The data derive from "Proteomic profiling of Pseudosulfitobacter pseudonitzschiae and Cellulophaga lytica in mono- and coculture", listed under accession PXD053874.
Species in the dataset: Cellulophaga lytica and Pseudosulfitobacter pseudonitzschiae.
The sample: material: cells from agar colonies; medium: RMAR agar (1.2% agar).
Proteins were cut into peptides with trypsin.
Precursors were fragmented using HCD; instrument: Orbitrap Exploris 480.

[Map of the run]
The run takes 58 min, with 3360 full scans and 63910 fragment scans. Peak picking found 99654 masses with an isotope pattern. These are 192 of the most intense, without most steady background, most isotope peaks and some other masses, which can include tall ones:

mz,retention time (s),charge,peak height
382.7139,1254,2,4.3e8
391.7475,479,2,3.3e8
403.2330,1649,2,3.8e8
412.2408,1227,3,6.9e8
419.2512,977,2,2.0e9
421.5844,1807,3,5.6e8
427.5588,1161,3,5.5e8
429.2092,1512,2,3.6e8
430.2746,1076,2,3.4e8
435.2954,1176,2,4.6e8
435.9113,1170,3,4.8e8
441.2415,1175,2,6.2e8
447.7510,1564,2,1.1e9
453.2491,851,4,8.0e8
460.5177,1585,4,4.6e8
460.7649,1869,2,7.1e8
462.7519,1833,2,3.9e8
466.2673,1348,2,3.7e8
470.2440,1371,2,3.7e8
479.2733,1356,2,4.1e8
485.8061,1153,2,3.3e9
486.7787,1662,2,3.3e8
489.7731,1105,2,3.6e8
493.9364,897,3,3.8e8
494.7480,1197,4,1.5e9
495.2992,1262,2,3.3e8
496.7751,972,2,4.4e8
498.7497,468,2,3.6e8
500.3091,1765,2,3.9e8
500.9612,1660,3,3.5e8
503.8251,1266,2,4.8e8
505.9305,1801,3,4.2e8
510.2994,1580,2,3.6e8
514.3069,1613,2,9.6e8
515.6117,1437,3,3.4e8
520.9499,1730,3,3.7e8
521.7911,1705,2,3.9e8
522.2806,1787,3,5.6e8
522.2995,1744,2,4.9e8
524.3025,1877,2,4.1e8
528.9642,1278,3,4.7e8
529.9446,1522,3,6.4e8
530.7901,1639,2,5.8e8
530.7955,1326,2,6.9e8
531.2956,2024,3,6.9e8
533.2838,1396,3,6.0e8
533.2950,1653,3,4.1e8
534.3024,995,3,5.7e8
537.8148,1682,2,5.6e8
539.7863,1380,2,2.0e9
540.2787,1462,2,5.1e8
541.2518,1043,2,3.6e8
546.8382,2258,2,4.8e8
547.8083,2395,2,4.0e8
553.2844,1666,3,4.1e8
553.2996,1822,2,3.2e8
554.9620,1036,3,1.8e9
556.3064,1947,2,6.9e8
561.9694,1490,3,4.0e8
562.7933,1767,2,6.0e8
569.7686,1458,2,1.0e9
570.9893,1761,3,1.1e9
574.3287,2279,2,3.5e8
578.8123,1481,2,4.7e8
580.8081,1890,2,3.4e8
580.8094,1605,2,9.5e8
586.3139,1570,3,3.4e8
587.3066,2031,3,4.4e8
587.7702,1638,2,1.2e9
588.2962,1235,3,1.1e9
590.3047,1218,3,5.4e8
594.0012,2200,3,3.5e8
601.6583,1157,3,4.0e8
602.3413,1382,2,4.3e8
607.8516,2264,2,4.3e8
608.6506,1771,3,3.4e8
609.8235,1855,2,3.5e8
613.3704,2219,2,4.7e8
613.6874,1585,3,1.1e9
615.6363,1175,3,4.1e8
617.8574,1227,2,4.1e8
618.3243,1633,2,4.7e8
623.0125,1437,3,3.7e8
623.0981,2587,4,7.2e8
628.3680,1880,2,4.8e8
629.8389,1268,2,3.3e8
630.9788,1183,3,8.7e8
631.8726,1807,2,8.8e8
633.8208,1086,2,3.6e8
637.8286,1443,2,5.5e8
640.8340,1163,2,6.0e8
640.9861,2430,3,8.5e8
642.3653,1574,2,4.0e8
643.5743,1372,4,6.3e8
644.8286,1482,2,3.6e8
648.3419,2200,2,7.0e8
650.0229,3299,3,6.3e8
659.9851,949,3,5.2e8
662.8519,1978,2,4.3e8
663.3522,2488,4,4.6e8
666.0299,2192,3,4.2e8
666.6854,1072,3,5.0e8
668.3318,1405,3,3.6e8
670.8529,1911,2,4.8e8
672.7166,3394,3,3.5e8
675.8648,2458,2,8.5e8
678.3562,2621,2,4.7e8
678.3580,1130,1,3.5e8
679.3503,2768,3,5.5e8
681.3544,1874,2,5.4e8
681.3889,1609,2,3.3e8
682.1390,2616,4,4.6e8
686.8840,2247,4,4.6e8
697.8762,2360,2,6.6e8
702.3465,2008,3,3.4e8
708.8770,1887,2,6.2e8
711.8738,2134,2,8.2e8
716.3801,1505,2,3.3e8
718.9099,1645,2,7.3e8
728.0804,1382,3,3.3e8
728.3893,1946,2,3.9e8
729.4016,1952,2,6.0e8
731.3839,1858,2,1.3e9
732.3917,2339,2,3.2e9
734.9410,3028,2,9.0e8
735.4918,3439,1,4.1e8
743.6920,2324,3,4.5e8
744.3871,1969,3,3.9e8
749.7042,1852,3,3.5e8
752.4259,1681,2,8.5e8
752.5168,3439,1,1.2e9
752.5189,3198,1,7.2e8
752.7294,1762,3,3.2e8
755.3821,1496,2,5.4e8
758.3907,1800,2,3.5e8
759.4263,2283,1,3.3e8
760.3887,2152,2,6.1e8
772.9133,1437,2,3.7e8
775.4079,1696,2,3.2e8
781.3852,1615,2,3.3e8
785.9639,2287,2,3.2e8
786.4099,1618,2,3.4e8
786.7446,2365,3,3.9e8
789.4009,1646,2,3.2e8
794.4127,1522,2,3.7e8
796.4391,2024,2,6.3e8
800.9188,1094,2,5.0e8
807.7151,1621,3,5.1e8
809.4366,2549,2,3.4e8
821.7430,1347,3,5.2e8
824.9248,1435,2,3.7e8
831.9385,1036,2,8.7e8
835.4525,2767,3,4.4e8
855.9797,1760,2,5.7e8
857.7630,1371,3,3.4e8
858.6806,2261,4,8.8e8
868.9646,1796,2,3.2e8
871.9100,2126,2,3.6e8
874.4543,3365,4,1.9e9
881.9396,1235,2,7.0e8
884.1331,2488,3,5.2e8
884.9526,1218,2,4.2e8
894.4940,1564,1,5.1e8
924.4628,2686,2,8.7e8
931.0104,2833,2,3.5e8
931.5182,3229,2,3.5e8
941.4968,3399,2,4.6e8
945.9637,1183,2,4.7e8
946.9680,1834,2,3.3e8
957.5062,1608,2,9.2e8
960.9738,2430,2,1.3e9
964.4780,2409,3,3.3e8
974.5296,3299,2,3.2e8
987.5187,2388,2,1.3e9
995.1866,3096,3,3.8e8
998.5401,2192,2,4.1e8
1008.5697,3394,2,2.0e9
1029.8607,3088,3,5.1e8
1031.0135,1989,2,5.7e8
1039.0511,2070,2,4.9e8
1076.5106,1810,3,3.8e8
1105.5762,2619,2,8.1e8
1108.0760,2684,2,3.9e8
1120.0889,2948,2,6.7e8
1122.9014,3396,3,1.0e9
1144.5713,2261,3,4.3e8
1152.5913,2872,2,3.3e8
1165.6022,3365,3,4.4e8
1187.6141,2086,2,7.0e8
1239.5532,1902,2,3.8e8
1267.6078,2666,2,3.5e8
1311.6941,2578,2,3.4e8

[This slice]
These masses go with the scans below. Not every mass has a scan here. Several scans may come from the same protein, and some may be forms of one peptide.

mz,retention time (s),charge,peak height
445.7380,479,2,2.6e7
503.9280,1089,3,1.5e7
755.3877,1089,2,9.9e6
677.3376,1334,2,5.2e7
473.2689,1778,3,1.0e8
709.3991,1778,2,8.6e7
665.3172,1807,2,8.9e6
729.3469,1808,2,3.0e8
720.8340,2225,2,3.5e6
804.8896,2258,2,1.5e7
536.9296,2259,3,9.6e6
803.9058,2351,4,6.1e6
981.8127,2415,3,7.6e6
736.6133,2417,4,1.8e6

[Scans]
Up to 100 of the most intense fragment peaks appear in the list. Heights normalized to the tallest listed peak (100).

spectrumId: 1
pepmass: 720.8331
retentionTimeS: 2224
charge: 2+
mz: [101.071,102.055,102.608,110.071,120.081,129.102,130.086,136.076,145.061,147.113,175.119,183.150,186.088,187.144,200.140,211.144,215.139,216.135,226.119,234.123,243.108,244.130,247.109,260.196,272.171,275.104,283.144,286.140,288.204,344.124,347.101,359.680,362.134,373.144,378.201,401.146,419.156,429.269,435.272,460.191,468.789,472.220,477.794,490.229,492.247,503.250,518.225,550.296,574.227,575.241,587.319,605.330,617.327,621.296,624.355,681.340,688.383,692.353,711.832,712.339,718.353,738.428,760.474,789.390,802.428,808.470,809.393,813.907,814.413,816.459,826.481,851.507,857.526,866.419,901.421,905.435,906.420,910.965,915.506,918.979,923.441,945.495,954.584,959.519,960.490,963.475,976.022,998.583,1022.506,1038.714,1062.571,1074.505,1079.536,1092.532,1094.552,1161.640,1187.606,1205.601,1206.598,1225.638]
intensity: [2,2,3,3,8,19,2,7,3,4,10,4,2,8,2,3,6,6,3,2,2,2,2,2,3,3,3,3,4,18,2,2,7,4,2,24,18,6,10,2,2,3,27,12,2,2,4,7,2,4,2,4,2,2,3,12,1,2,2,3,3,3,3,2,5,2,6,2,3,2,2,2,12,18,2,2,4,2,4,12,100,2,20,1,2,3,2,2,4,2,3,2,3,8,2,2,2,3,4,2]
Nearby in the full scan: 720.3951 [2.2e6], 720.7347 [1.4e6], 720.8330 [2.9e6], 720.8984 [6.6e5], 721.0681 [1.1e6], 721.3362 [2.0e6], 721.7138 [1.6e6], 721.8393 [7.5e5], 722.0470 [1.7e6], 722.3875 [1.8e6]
Peak assignments: Q immonium at 101.071; F immonium at 120.081; Y immonium at 136.076; int SG at 145.061; y1+ at 175.119; int GQ at 186.088; int GGQ at 243.108; a2+ at 247.109; b2+ at 275.104; y2+ at 288.204; b3-H2O+ at 344.124; b3+ at 362.134; b4-H2O+ at 401.146; b4+ at 419.156; y3+ at 435.272; a5+ at 490.229; b5+ at 518.225; y4+ at 550.296; b6+ at 575.241; y5+ at 681.340; parent-H2O++ at 711.832; parent-H2O++ M+1 at 712.339; y6+ at 809.393; y7+ at 866.419; y8-H2O+ at 905.435; y8-NH3+ at 906.420; y8+ at 923.441; y9+ at 1022.506; y10+ at 1079.536
Peptide call: (pyro)-QYSGVGGQMDFIR (prob. 99%)
Apparently also in the isolation window: DKFTISVGDELPPGIMKLAK (3+), giving y1+ at 147.113; b2+ at 244.130; b4+ at 492.247; b5+ at 605.330; y7+ at 760.474; y8+ at 857.526; y9+ at 954.584; b9+ at 963.475; b11+ at 1205.601

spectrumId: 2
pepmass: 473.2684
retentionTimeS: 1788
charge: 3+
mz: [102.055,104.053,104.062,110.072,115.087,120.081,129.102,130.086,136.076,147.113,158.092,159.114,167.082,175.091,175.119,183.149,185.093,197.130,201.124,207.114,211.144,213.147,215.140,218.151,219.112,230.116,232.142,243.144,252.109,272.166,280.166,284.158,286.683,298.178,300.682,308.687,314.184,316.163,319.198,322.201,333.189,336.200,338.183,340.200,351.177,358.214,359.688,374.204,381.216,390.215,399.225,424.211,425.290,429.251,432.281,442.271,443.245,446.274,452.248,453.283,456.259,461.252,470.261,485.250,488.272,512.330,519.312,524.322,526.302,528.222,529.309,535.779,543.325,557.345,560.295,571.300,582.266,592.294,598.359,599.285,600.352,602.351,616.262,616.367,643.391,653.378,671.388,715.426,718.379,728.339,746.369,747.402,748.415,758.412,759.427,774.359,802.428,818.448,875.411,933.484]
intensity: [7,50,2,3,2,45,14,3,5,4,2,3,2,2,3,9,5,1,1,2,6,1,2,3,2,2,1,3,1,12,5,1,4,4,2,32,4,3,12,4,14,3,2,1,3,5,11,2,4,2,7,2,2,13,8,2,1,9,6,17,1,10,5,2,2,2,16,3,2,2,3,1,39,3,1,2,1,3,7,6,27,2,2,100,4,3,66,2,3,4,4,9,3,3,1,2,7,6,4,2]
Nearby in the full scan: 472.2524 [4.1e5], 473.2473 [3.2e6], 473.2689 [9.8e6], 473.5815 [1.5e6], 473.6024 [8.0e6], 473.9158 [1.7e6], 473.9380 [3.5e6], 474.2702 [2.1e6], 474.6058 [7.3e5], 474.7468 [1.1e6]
Peak assignments: M immonium at 104.053; F immonium at 120.081; y1-H2O+ at 129.102; y1-NH3+ at 130.086; y1+ at 147.113; int PS-H2O at 167.082; int PI-CO at 183.149; int PS at 185.093; int IT-H2O at 197.130; y2-NH3+ at 201.124; int PI at 211.144; int IT at 215.140; y2+ at 218.151; int FA at 219.112; b3+ at 243.144; int PSI-H2O at 280.166; int PSI at 298.178; b6++ at 300.682; y6++ at 308.687; y3+ at 319.198; b7++ at 336.200; b4+ at 340.200; int PIF at 358.214; y7++ at 374.204; int PSIT at 399.225; a5+ at 425.290; int PIFA at 429.251; y4+ at 432.281; b5+ at 453.283; int PSITA at 470.261; b10-NH3++ at 485.250; y5+ at 519.312; y6-H2O+ at 598.359; b6+ at 600.352; y6+ at 616.367; a7+ at 643.391; b7-H2O+ at 653.378; b7+ at 671.388; y7+ at 747.402; b8+ at 802.428; y8+ at 818.448
Peptide call: GGKPIFAMPSITAK (prob. 99%)

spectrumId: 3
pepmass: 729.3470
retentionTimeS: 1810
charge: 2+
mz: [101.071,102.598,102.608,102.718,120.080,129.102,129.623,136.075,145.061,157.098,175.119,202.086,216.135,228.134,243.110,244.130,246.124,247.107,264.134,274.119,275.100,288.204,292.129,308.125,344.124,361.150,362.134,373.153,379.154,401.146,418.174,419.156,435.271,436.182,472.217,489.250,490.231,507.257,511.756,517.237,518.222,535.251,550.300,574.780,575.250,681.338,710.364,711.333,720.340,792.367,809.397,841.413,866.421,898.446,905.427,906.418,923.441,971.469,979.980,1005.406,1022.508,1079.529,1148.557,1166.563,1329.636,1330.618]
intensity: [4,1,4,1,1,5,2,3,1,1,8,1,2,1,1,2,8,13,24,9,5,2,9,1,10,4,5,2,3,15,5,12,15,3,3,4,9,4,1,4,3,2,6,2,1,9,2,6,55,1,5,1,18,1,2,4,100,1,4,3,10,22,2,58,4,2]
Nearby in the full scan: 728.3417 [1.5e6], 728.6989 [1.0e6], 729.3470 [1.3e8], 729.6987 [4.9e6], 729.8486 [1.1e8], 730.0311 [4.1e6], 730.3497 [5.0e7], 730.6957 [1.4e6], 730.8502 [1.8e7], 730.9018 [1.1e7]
Relative to scan 1, the neutral mass is about 17.03 Da heavier. Recurring here: scan 1's y3+, y4+, y5+, y6+, y7+, y8+, y9+ and y10+. Shifted by that mass: scan 1's b2+ to 292.129, b4+ to 436.182, b5+ to 535.251.
Peak assignments: a1+ at 101.071; F immonium at 120.080; int GV-CO at 129.102; Y immonium at 136.075; int SG at 145.061; int GV at 157.098; y1+ at 175.119; int GGQ at 243.110; int SGV at 244.130; a2+ at 264.134; b2-H2O+ at 274.119; b2-NH3+ at 275.100; y2+ at 288.204; b2+ at 292.129; int YSG at 308.125; b3-H2O+ at 361.150; b3-NH3+ at 362.134; b4-H2O+ at 418.174; b4-NH3+ at 419.156; y3+ at 435.271; b4+ at 436.182; a5+ at 507.257; y9++ at 511.756; b5-H2O+ at 517.237; b5-NH3+ at 518.222; b5+ at 535.251; y4+ at 550.300; y11-H2O++ at 574.780; b6-NH3+ at 575.250; y5+ at 681.338; parent-H2O++ at 720.340; y6-NH3+ at 792.367; y6+ at 809.397; y7+ at 866.421; y8-H2O+ at 905.427; y8-NH3+ at 906.418; y8+ at 923.441; b10-H2O+ at 1005.406; y9+ at 1022.508; y10+ at 1079.529; y11-H2O+ at 1148.557; y11+ at 1166.563; y12+ at 1329.636
Peptide call: QYSGVGGQMDFIR (prob. 99%)

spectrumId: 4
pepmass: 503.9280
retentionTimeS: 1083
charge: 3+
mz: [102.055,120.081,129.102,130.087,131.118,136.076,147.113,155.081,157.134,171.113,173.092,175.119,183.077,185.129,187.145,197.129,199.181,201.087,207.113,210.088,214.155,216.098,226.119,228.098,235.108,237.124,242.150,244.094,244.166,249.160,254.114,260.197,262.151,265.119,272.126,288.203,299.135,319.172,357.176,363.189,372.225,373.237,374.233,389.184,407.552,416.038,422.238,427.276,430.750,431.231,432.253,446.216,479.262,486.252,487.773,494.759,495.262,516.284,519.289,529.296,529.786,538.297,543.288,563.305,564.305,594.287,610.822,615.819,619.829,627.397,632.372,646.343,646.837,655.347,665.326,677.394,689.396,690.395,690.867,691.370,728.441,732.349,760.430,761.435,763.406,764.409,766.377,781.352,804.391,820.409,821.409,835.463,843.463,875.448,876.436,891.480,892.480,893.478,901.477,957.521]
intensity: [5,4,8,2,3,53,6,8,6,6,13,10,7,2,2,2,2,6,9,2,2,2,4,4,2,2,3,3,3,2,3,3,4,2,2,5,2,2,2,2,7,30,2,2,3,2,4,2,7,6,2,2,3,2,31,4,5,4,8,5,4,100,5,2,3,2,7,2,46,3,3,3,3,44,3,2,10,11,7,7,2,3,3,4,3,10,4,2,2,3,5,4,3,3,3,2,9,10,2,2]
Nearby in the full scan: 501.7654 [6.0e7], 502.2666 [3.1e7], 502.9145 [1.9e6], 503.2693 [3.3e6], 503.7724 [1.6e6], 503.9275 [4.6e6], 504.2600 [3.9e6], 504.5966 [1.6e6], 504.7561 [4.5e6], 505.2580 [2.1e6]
Peak assignments: a1+ at 102.055; Y immonium at 136.076; a2+ at 173.092; y1+ at 175.119; b2-H2O+ at 183.077; b2+ at 201.087; int AY-CO at 207.113; int TN at 216.098; int AY at 235.108; int YT-CO at 237.124; b3-H2O+ at 254.114; int YT at 265.119; b3+ at 272.126; y6++ at 373.237; y7-NH3++ at 422.238; y3-NH3+ at 427.276; y7++ at 430.750; y8-NH3++ at 479.262; y8++ at 487.773; y9-H2O++ at 529.296; y9-NH3++ at 529.786; y9++ at 538.297; y10-H2O++ at 610.822; y10++ at 619.829; y5-NH3+ at 627.397; y11-H2O++ at 646.343; y11-NH3++ at 646.837; y11++ at 655.347; y12++ at 690.867; y12++ M+1 at 691.370; y6-NH3+ at 728.441; y7-NH3+ at 843.463; y8-NH3+ at 957.521
Peptide call: EAAYTNDTSIIRR (prob. 99%)
Apparently also in the isolation window: LGASITVTDK (2+), giving y1+ at 147.113; b2+ at 171.113; b3+ at 242.150; y3+ at 363.189; y5+ at 563.305; y9+ at 891.480

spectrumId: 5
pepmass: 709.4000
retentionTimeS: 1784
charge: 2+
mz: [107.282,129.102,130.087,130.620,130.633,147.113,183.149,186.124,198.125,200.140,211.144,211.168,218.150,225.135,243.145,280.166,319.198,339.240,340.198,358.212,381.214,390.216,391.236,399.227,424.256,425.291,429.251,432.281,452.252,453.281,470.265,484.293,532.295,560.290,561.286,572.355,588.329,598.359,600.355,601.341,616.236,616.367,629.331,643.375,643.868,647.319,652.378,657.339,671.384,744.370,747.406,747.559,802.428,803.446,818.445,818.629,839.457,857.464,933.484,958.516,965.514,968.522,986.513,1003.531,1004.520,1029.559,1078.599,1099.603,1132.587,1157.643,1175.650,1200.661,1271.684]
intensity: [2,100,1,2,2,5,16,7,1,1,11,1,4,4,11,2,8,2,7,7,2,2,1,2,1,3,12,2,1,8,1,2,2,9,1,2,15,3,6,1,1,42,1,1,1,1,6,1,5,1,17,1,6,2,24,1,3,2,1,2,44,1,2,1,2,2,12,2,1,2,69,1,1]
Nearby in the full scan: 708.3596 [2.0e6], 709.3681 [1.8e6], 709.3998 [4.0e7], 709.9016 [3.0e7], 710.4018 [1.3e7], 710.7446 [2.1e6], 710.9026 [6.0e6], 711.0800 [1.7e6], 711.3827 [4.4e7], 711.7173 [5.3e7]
Same neutral mass as scan 2, in a different charge state and at about the same time. Shared peaks include scan 2's b8+, y1+, y2+, y3+, y4+, y6+, y7+ and y8+.
Peak assignments: y1-H2O+ at 129.102; y1-NH3+ at 130.087; y1+ at 147.113; int PI-CO at 183.149; int GK at 186.124; y2-H2O+ at 200.140; int PI at 211.144; y2+ at 218.150; b3-H2O+ at 225.135; b3+ at 243.145; y3+ at 319.198; int KPI at 339.240; b4+ at 340.198; int PIF at 358.212; int PSIT at 399.227; a5+ at 425.291; int PIFA at 429.251; y4+ at 432.281; b5+ at 453.281; int PSITA at 470.265; int PIFAM at 560.290; a6+ at 572.355; y11++ at 588.329; y6-H2O+ at 598.359; b6+ at 600.355; y6+ at 616.367; y12-H2O++ at 643.375; y12-NH3++ at 643.868; y12++ at 652.378; int PIFAMP at 657.339; b7+ at 671.384; y7+ at 747.406; b8+ at 802.428; y8+ at 818.445; a10+ at 958.516; y9+ at 965.514; b10+ at 986.513; y10+ at 1078.599; b11+ at 1099.603; y11-H2O+ at 1157.643; y11+ at 1175.650; b13+ at 1271.684
Peptide call: GGKPIFAMPSITAK (prob. 99%)

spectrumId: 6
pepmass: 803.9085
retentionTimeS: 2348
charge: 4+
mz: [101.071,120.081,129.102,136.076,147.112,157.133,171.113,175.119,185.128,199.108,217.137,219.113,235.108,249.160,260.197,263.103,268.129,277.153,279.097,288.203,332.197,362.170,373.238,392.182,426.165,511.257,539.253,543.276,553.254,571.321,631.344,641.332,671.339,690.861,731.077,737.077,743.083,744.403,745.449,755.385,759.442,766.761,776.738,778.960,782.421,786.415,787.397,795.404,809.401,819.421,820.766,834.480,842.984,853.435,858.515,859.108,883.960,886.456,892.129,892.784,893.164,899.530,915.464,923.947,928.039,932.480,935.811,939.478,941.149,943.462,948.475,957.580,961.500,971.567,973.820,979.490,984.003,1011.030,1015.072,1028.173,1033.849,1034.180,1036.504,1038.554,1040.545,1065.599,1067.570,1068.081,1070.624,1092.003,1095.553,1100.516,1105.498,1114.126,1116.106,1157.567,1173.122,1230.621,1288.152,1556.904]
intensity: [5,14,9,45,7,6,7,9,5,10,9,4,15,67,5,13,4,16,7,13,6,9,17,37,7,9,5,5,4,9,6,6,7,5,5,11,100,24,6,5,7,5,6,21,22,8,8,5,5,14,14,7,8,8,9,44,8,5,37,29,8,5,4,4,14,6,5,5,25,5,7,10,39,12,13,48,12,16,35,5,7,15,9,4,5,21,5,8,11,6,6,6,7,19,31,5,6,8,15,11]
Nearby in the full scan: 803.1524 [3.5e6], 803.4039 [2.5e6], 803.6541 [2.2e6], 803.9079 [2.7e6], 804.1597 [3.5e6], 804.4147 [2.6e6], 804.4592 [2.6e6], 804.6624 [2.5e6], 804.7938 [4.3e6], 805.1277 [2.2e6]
Against scan 4, the neutral mass is about 1702.84 Da heavier. The peaks in common include scan 4's y1+, y6++ and y12++.
Peak assignments: F immonium at 120.081; Y immonium at 136.076; y1+ at 175.119; int AY at 235.108; y6+++ at 249.160; int DF at 263.103; b2+ at 277.153; int YD at 279.097; int DFV at 362.170; y6++ at 373.238; b3+ at 392.182; int YDF at 426.165; a4+ at 511.257; b4+ at 539.253; y16+++ at 641.332; y12++ at 690.861; y19+++ at 744.403; y13++ at 755.385; y20+++ at 782.421; y14++ at 819.421; y21+++ at 820.766; y22+++ at 859.108; y15-H2O++ at 883.960; y23+++ at 892.129; y24+++ at 941.149; b16-H2O++ at 943.462; y16++ at 961.500; y25+++ at 979.490; y17++ at 1011.030; y26+++ at 1033.849; y26+++ M+1 at 1034.180; y18++ at 1067.570; y19++ at 1116.106; y20++ at 1173.122; y21++ at 1230.621; y22++ at 1288.152
Peptide call: LYDFVDDNPLVHFKEAAYTNDTSIIRR (prob. 99%)
Apparently also in the isolation window: LAPTSSGLQPFEILVVKNQEIK (3+), giving y1+ at 147.112; b2+ at 185.128; y2+ at 260.197; y5+ at 631.344; y6+ at 759.442; y8+ at 957.580; y13+ at 1556.904

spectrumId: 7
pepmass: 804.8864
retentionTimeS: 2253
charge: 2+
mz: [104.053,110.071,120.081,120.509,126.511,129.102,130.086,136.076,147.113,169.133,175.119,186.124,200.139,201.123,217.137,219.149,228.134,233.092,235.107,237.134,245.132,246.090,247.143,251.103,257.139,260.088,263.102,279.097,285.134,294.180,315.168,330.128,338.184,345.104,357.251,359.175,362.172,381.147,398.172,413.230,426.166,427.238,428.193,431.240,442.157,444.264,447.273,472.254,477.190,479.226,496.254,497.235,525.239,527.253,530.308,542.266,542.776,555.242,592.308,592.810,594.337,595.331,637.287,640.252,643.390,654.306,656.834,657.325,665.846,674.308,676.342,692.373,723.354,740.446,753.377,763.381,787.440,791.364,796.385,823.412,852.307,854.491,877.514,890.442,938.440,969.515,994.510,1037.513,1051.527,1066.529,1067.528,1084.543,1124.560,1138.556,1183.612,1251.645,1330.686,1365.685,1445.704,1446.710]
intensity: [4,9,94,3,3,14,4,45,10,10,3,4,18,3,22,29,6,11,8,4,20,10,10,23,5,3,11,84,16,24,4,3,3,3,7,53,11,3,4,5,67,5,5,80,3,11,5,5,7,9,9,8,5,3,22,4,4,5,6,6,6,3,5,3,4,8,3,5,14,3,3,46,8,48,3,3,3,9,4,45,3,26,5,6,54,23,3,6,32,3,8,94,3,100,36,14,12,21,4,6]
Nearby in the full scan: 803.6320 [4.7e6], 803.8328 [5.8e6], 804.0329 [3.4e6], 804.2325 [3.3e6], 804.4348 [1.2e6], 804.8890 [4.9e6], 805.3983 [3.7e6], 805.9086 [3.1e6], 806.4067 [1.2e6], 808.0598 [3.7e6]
Peak assignments: H immonium at 110.071; F immonium at 120.081; y1-H2O+ at 129.102; y1-NH3+ at 130.086; Y immonium at 136.076; y1+ at 147.113; int FV-CO at 219.149; int DF-CO at 235.107; int VH at 237.134; int FV at 247.143; a2+ at 251.103; int HF-CO at 257.139; int DF at 263.102; b2+ at 279.097; int HF at 285.134; y2+ at 294.180; int VDD at 330.128; int DDN at 345.104; int DFV at 362.172; a3+ at 398.172; y3-H2O+ at 413.230; b3+ at 426.166; y3+ at 431.240; int DDNP at 442.157; int PLVH at 447.273; b4+ at 525.239; y4+ at 530.308; y9++ at 542.776; y10++ at 592.308; y10++ M+1 at 592.810; int PLVHF at 594.337; y5+ at 643.390; y11-H2O++ at 656.834; y11-NH3++ at 657.325; y11++ at 665.846; y12++ at 723.354; y6+ at 740.446; parent-NH3++ at 796.385; b7-NH3+ at 852.307; y7+ at 854.491; y8+ at 969.515; y9-H2O+ at 1066.529; y9-NH3+ at 1067.528; y9+ at 1084.543; y10+ at 1183.612; y11+ at 1330.686; y12+ at 1445.704; y12+ M+1 at 1446.710
Peptide call: YDFVDDNPLVHFK (prob. 90%)

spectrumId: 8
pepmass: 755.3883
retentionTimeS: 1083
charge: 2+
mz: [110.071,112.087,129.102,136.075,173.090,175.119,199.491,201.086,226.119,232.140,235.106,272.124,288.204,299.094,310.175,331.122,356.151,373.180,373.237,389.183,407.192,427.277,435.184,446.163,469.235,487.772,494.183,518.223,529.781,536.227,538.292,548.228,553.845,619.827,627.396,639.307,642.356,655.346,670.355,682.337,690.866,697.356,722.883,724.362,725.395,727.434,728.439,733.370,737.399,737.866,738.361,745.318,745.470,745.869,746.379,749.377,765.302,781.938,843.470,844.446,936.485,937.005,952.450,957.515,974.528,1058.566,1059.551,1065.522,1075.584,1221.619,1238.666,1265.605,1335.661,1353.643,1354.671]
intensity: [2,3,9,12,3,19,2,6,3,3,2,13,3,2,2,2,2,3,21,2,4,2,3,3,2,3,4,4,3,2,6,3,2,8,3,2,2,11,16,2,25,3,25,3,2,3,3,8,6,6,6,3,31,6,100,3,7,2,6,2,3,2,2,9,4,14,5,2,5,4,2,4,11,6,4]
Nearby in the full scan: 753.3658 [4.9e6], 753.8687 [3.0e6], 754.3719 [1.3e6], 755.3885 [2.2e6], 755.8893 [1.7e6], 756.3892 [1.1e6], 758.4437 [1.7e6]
The same neutral mass as scan 4, at another charge and at about the same time. Shared peaks include scan 4's b3+, y1+, y6++, y8++, y9++, y10++, y11++ and y12++.
Peak assignments: R-NH3 immonium at 112.087; Y immonium at 136.075; a2+ at 173.090; y1+ at 175.119; b2+ at 201.086; int AY at 235.106; b3+ at 272.124; int TND at 331.122; y6++ at 373.237; a4+ at 407.192; y3-NH3+ at 427.277; b4+ at 435.184; y8++ at 487.772; b5-H2O+ at 518.223; y9-NH3++ at 529.781; b5+ at 536.227; y9++ at 538.292; y10++ at 619.827; y5-NH3+ at 627.396; y11++ at 655.346; y12++ at 690.866; y6-NH3+ at 728.439; y6+ at 745.470; parent-H2O++ at 746.379; b7+ at 765.302; y7-NH3+ at 843.470; y8-NH3+ at 957.515; y8+ at 974.528; y9-NH3+ at 1058.566; y9+ at 1075.584; y10-NH3+ at 1221.619; y10+ at 1238.666; b12+ at 1335.661
Peptide call: EAAYTNDTSIIRR (prob. 99%)

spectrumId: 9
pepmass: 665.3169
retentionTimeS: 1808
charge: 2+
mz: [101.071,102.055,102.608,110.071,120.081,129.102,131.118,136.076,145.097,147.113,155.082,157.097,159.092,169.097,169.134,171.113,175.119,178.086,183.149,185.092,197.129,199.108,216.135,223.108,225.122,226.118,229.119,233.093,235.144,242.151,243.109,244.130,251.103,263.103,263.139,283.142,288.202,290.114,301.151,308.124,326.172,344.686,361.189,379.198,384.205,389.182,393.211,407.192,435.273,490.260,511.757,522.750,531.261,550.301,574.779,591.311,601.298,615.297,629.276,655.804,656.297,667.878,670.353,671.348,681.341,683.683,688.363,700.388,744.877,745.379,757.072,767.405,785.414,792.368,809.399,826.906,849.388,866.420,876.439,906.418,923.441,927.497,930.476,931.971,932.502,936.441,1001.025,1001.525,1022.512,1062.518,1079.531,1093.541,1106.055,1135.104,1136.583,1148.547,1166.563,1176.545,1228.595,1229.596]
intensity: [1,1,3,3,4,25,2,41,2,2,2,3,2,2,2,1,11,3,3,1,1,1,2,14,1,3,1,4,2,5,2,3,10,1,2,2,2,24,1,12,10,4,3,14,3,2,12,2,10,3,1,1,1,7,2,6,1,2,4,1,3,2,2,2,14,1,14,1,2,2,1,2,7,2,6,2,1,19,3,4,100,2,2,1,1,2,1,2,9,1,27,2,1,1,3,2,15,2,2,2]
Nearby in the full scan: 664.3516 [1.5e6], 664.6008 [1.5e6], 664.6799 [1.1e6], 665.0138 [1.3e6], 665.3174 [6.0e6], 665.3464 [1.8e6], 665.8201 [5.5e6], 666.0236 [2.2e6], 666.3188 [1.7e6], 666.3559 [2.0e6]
Relative to scan 3, this peptide measures about 128.06 Da lighter. The two peak together, so the shorter may have broken off the longer in the ion source. The peaks in common include that scan's y5+, y6+, y7+, y8+, y9+, y9++, y10+ and y11+. Shifted by that mass: scan 3's b4+ to 308.124 (b3+ here), b5+ to 407.192 (b4+ here).
Peak assignments: Q immonium at 101.071; F immonium at 120.081; int GV-CO at 129.102; Y immonium at 136.076; int GV at 157.097; y1+ at 175.119; a2+ at 223.108; int SGV-H2O at 226.118; b2-H2O+ at 233.093; int GGQ at 243.109; int SGV at 244.130; b2+ at 251.103; int DF at 263.103; y2+ at 288.202; b3-H2O+ at 290.114; int SGVG at 301.151; b3+ at 308.124; a4+ at 379.198; b4-H2O+ at 389.182; b4+ at 407.192; y3+ at 435.273; y9++ at 511.757; y10-H2O++ at 531.261; y4+ at 550.301; y11-H2O++ at 574.779; y5+ at 681.341; y6-NH3+ at 792.368; y6+ at 809.399; y7-NH3+ at 849.388; y7+ at 866.420; y8-NH3+ at 906.418; y8+ at 923.441; y9+ at 1022.512; y10+ at 1079.531; y11-H2O+ at 1148.547; y11+ at 1166.563
Peptide call: YSGVGGQMDFIR (prob. 99%)

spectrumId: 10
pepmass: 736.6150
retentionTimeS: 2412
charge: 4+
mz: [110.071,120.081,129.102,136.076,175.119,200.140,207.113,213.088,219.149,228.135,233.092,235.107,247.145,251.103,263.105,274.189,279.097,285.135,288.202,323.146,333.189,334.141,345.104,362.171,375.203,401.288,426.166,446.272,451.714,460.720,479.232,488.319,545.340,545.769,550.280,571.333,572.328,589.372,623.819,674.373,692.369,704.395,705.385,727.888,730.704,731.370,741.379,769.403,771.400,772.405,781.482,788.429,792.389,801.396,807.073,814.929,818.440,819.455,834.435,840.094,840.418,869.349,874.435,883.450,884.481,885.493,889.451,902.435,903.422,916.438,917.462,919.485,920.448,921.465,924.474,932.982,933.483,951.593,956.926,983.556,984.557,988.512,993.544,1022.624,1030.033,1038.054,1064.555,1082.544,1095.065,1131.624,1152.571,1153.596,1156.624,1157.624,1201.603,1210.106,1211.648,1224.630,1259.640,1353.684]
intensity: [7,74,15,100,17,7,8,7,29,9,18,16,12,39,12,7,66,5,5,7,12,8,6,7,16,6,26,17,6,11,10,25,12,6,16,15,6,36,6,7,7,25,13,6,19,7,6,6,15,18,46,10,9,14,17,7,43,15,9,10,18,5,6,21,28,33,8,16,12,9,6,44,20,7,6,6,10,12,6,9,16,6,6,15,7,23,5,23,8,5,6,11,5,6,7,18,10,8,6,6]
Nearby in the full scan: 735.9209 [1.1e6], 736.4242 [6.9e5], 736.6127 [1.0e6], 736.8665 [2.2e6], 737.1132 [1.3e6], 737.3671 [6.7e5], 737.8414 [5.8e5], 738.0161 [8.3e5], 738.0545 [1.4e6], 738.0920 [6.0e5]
Compared with scan 7, this peptide measures about 1334.67 Da heavier. The peaks in common include scan 7's b2+ and b3+. Moved by the same mass, divided by the ion's charge: scan 7's y9++ to 1210.106 (y21++ here), y10++ to 1259.640 (y22++ here).
Peak assignments: H immonium at 110.071; F immonium at 120.081; Y immonium at 136.076; y1+ at 175.119; int AY-CO at 207.113; int FV-CO at 219.149; int AY at 235.107; int FV at 247.145; a2+ at 251.103; int DF at 263.105; b2+ at 279.097; int HF at 285.135; y2+ at 288.202; int DDN at 345.104; int DFV at 362.171; y3+ at 401.288; b3+ at 426.166; y4+ at 488.319; y5+ at 589.372; y18+++ at 692.369; y6+ at 704.395; y13++ at 741.379; y7-NH3+ at 801.396; y21+++ at 807.073; y14++ at 814.929; y7+ at 818.440; y22+++ at 840.094; y15-H2O++ at 874.435; y15++ at 883.450; y8+ at 919.485; y16-NH3++ at 924.474; y16++ at 932.982; y16++ M+1 at 933.483; y18++ at 1038.054; y9-H2O+ at 1064.555; y9+ at 1082.544; y19++ at 1095.065; y20++ at 1152.571; y10+ at 1153.596; y21-NH3++ at 1201.603; y21++ at 1210.106; y11+ at 1224.630; y22++ at 1259.640; y12+ at 1353.684
Peptide call: YDFVDDNPLVHFKEAAYTNDTSIIR (prob. 99%)

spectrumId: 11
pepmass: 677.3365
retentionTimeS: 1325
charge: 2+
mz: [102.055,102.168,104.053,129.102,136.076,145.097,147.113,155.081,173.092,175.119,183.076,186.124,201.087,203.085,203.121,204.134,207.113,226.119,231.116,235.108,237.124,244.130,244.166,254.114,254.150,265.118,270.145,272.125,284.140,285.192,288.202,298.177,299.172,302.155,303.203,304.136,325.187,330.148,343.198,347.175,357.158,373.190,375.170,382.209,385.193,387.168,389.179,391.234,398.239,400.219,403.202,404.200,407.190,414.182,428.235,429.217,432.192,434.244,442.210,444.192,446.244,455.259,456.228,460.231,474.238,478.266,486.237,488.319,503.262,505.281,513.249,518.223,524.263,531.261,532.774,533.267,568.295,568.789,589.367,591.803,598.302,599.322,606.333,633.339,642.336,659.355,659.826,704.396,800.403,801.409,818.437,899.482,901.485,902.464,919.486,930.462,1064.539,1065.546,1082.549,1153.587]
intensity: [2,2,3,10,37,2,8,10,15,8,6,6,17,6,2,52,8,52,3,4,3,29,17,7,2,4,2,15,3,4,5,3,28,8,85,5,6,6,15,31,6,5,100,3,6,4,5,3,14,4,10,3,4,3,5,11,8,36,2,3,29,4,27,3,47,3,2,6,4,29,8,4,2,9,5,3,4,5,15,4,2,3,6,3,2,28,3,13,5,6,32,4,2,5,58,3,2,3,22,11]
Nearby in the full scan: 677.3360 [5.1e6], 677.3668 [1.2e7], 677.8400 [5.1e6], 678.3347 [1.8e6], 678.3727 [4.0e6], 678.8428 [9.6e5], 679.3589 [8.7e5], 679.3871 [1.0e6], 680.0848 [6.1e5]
Compared with scan 8, this peptide measures about 156.10 Da lighter. The peaks in common include scan 8's b2+, b3+ and y1+. Moved by the same mass: that scan's y6+ to 589.367 (y5+ here), y8+ to 818.437 (y7+ here), y9+ to 919.486 (y8+ here), y10+ to 1082.549 (y9+ here).
Peak assignments: a1+ at 102.055; Y immonium at 136.076; a2+ at 173.092; y1+ at 175.119; b2-H2O+ at 183.076; b2+ at 201.087; a3+ at 244.130; b3-H2O+ at 254.114; b3+ at 272.125; y2+ at 288.202; int AAYT at 407.190; y4+ at 488.319; b5-H2O+ at 518.223; y9-H2O++ at 532.774; y9-NH3++ at 533.267; y10-H2O++ at 568.295; y10-NH3++ at 568.789; y5+ at 589.367; y6+ at 704.396; y7-NH3+ at 801.409; y7+ at 818.437; y8-NH3+ at 902.464; y8+ at 919.486; y9-H2O+ at 1064.539; y9+ at 1082.549; y10+ at 1153.587
Peptide call: EAAYTNDTSIIR (prob. 99%)

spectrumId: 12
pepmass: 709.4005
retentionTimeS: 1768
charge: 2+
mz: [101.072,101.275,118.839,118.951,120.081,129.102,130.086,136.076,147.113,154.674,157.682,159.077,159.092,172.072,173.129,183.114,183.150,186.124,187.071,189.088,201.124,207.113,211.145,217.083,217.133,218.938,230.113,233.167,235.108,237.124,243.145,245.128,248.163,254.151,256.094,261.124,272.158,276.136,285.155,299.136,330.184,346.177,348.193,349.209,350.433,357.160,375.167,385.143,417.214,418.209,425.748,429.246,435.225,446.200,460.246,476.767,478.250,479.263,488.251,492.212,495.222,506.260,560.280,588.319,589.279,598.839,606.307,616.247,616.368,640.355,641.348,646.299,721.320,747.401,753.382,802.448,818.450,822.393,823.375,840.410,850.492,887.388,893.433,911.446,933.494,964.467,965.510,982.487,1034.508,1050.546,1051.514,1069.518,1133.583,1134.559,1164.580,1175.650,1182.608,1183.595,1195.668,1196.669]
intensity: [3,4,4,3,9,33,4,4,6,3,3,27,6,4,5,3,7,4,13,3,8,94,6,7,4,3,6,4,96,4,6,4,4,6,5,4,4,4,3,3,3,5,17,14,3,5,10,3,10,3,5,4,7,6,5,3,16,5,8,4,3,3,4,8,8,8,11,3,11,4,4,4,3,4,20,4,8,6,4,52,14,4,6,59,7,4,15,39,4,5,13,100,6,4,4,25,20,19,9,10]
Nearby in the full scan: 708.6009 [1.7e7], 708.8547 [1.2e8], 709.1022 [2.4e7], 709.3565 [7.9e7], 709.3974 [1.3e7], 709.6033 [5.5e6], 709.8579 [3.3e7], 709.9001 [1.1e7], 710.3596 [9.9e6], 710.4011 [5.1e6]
The same precursor as scan 5 and at about the same time. The peaks in common include that scan's b3+, y1+, y6+, y7+, y8+, y9+ and y11+.
Peak assignments: F immonium at 120.081; y1-H2O+ at 129.102; y1-NH3+ at 130.086; y1+ at 147.113; y2-NH3+ at 201.124; b3+ at 243.145; y6+ at 616.368; y7+ at 747.401; y8+ at 818.450; y9+ at 965.510; y11+ at 1175.650
Peptide call: GGKPIFAMPSITAK (prob. 90%)

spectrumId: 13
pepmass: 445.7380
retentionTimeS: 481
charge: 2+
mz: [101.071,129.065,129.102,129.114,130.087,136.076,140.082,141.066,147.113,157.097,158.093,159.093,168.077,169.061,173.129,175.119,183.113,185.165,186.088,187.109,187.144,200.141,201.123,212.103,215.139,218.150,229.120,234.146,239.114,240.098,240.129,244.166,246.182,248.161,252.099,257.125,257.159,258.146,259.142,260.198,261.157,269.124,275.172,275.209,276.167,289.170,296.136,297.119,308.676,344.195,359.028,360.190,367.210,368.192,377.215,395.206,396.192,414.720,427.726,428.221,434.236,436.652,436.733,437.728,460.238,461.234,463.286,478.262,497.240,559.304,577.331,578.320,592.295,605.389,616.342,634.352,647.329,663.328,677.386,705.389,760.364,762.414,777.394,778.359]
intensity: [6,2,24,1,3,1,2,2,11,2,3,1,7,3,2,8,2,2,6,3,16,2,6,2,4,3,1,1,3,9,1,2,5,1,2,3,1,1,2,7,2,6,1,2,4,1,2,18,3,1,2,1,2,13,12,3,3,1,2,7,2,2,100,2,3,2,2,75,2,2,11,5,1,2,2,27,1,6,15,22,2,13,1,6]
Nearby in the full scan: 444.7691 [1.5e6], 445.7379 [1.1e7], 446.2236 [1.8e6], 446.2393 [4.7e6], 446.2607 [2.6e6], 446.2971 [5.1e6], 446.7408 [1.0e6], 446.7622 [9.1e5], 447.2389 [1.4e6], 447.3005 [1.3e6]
Peak assignments: a1+ at 101.071; int GA at 129.065; int GV-CO at 129.102; R immonium at 129.114; int GV at 157.097; a2+ at 158.093; b2-H2O+ at 168.077; b2-NH3+ at 169.061; int VT-CO at 173.129; y1+ at 175.119; int VT-H2O at 183.113; b2+ at 186.088; int VT at 201.123; b3-H2O+ at 239.114; b3-NH3+ at 240.098; b3+ at 257.125; int GVT at 258.146; y2-NH3+ at 259.142; y2+ at 276.167; y5++ at 289.170; b4-H2O+ at 296.136; b4-NH3+ at 297.119; y6-H2O++ at 308.676; y7-H2O++ at 344.195; y3-NH3+ at 360.190; y3+ at 377.215; b5-H2O+ at 395.206; b5-NH3+ at 396.192; parent-H2O++ at 436.733; y4-NH3+ at 461.234; y4+ at 478.262; b6-NH3+ at 497.240; y5+ at 577.331; y6-H2O+ at 616.342; y6+ at 634.352; y7+ at 705.389; y8+ at 762.414
Peptide call: QGAGVTTTR (prob. 99%)

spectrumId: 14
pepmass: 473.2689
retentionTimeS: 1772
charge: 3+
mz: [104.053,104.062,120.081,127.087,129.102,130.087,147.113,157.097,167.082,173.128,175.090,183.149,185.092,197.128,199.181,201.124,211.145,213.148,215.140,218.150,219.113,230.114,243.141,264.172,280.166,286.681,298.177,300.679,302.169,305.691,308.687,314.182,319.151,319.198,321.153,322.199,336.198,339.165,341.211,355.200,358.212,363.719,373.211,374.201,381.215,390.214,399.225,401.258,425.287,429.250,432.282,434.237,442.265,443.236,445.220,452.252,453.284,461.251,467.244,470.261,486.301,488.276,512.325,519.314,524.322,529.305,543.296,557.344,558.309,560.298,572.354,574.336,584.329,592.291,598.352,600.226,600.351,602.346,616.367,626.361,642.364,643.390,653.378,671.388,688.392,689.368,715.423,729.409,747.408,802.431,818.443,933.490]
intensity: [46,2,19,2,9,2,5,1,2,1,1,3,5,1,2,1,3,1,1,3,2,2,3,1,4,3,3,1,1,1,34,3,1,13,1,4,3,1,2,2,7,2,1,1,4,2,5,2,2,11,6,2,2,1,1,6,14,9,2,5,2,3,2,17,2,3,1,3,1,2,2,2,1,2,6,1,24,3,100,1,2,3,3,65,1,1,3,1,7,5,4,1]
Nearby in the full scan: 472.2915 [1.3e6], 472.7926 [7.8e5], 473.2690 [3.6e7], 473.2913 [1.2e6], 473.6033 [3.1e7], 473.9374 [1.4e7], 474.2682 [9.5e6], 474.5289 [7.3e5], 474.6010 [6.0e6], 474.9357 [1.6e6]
Same neutral mass as scan 5, at another charge and at about the same time. Recurring here: scan 5's b8+, y1+, y2+, y3+, y4+, y6+, y7+ and y8+.
Peak assignments: M immonium at 104.053; F immonium at 120.081; y1-H2O+ at 129.102; y1-NH3+ at 130.087; y1+ at 147.113; int PS-CO at 157.097; int PS-H2O at 167.082; int PI-CO at 183.149; int PS at 185.092; int IT-H2O at 197.128; y2-NH3+ at 201.124; int PI at 211.145; int IT at 215.140; y2+ at 218.150; int FA at 219.113; int PSI-H2O at 280.166; int PSI at 298.177; b6++ at 300.679; y3-NH3+ at 302.169; y6++ at 308.687; y3+ at 319.198; b7++ at 336.198; int PIF at 358.212; int SITA at 373.211; int PSIT at 399.225; a5+ at 425.287; int PIFA at 429.250; y4+ at 432.282; b5+ at 453.284; int PSITA at 470.261; y5+ at 519.314; a6+ at 572.354; y6-H2O+ at 598.352; b6+ at 600.351; y6+ at 616.367; a7+ at 643.390; b7-H2O+ at 653.378; b7+ at 671.388; y7+ at 747.408; b8+ at 802.431; y8+ at 818.443
Peptide call: GGKPIFAMPSITAK (prob. 99%)

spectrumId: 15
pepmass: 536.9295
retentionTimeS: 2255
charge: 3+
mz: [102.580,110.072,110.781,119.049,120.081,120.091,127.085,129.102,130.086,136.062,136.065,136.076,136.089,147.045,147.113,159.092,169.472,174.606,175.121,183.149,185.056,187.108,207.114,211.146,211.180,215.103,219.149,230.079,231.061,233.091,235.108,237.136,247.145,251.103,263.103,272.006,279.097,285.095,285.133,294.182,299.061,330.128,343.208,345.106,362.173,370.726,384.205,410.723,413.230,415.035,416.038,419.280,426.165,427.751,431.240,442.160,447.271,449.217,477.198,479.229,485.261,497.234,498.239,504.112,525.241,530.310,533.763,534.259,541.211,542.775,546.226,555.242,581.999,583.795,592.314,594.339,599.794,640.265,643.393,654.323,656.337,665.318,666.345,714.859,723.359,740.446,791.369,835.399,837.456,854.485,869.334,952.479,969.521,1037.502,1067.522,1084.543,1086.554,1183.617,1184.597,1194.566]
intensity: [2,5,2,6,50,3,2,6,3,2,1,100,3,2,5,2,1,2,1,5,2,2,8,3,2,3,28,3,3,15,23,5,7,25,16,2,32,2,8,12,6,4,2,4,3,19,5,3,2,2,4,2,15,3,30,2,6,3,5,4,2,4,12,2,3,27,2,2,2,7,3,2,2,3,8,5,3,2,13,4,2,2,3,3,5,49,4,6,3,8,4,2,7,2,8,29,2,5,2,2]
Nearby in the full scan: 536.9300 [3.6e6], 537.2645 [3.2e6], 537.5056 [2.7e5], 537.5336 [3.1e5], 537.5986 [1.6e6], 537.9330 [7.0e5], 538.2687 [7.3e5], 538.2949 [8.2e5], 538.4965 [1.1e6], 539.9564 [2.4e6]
Same neutral mass as scan 7, at another charge and at about the same time. The peaks in common include scan 7's y6+, y7+, y8+, y9+, y9++, y10+, y10++ and y12++.
Peak assignments: H immonium at 110.072; F immonium at 120.081; y1-H2O+ at 129.102; y1-NH3+ at 130.086; Y immonium at 136.076; y1+ at 147.113; int PL-CO at 183.149; int VD-CO at 187.108; int PL at 211.146; int VD at 215.103; int FV-CO at 219.149; int DN at 230.079; int DD at 231.061; int DF-CO at 235.108; int VH at 237.136; int FV at 247.145; a2+ at 251.103; int DF at 263.103; b2+ at 279.097; int HF at 285.133; y2+ at 294.182; int VDD at 330.128; int DDN at 345.106; int DFV at 362.173; y6++ at 370.726; int VHF at 384.205; y3-H2O+ at 413.230; b3+ at 426.165; y7++ at 427.751; y3+ at 431.240; int DDNP at 442.160; int PLVH at 447.271; int DFVD at 477.198; y8++ at 485.261; b4+ at 525.241; y4+ at 530.310; y9-H2O++ at 533.763; y9-NH3++ at 534.259; y9++ at 542.775; y10-NH3++ at 583.795; y10++ at 592.314; int PLVHF at 594.339; b5+ at 640.265; y5+ at 643.393; y12++ at 723.359; y6+ at 740.446; y7-NH3+ at 837.456; y7+ at 854.485; b7+ at 869.334; y8-NH3+ at 952.479; y8+ at 969.521; y9-NH3+ at 1067.522; y9+ at 1084.543; y10+ at 1183.617
Peptide call: YDFVDDNPLVHFK (prob. 99%)

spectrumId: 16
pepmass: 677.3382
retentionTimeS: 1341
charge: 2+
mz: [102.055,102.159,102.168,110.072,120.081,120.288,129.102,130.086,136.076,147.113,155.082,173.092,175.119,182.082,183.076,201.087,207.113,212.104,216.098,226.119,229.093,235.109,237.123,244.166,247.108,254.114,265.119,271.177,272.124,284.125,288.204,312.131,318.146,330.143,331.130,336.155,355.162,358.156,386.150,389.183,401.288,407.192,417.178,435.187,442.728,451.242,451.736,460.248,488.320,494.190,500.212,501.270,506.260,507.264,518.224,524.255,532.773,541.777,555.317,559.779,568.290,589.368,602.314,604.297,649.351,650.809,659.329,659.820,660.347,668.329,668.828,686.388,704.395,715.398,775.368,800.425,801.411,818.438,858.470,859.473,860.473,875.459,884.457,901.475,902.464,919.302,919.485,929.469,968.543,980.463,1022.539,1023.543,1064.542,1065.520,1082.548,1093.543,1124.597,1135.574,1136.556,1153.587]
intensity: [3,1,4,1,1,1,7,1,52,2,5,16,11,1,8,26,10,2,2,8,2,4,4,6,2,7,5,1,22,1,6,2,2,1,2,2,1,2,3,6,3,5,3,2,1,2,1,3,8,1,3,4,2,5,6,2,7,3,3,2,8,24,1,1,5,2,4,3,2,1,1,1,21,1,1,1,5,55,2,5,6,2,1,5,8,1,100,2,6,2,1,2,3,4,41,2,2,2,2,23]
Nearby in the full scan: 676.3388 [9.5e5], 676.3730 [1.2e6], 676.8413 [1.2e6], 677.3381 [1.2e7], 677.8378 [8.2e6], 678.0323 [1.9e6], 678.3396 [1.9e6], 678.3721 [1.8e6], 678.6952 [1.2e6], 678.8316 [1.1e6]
Same precursor as scan 11 and at about the same time. Recurring here: scan 11's y2+, y4+, y5+, y6+, y7+, y8+, y9+ and y10+.
Peak assignments: a1+ at 102.055; Y immonium at 136.076; a2+ at 173.092; y1+ at 175.119; b2-H2O+ at 183.076; b2+ at 201.087; int AY-CO at 207.113; int TN at 216.098; int AY at 235.109; int YT-CO at 237.123; int YT-H2O at 247.108; b3-H2O+ at 254.114; int YT at 265.119; y2-NH3+ at 271.177; b3+ at 272.124; y2+ at 288.204; int AYT-H2O at 318.146; int AYT at 336.155; y3+ at 401.288; a4+ at 407.192; b4-H2O+ at 417.178; b4+ at 435.187; y8-H2O++ at 451.242; y8-NH3++ at 451.736; y8++ at 460.248; y4+ at 488.320; int YTND at 494.190; b5-H2O+ at 518.224; y9-H2O++ at 532.773; y9++ at 541.777; y10-H2O++ at 568.290; y5+ at 589.368; y11-NH3++ at 604.297; parent-H2O++ at 668.329; parent-NH3++ at 668.828; y6-H2O+ at 686.388; y6+ at 704.395; y7-H2O+ at 800.425; y7-NH3+ at 801.411; y7+ at 818.438; y8-H2O+ at 901.475; y8-NH3+ at 902.464; y8+ at 919.485; y9-H2O+ at 1064.542; y9-NH3+ at 1065.520; y9+ at 1082.548; y10-H2O+ at 1135.574; y10-NH3+ at 1136.556; y10+ at 1153.587
Peptide call: EAAYTNDTSIIR (prob. 99%)

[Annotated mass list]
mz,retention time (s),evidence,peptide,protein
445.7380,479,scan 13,QGAGVTTTR,Acetyl-CoA hydrolase/transferase (F0REA3)
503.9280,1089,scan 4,EAAYTNDTSIIRR,Acetyl-CoA hydrolase/transferase (F0REA3)
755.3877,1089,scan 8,EAAYTNDTSIIRR,Acetyl-CoA hydrolase/transferase (F0REA3)
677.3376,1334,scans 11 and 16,EAAYTNDTSIIR,Acetyl-CoA hydrolase/transferase (F0REA3)
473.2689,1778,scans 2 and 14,GGKPIFAMPSITAK,Acetyl-CoA hydrolase/transferase (F0REA3)
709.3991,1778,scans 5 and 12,GGKPIFAMPSITAK,Acetyl-CoA hydrolase/transferase (F0REA3)
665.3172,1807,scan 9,YSGVGGQMDFIR,Acetyl-CoA hydrolase/transferase (F0REA3)
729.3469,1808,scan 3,QYSGVGGQMDFIR,Acetyl-CoA hydrolase/transferase (F0REA3)
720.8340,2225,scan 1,(pyro)-QYSGVGGQMDFIR,Acetyl-CoA hydrolase/transferase (F0REA3)
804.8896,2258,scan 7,YDFVDDNPLVHFK,Acetyl-CoA hydrolase/transferase (F0REA3)
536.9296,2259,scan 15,YDFVDDNPLVHFK,Acetyl-CoA hydrolase/transferase (F0REA3)
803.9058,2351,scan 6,LYDFVDDNPLVHFKEAAYTNDTSIIRR,Acetyl-CoA hydrolase/transferase (F0REA3)
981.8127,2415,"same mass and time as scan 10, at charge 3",YDFVDDNPLVHFKEAAYTNDTSIIR,Acetyl-CoA hydrolase/transferase (F0REA3)
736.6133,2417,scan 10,YDFVDDNPLVHFKEAAYTNDTSIIR,Acetyl-CoA hydrolase/transferase (F0REA3)

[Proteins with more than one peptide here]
- Scans 1, 2, 3, 4, 5, 6, 7, 8, 9, 10, 11, 12, 13, 14, 15 and 16: 9 peptides of Acetyl-CoA hydrolase/transferase (Celly_2056, F0REA3). These scans cover residues 268-294, 322-334, 341-354 and 365-373 of its 422 residues.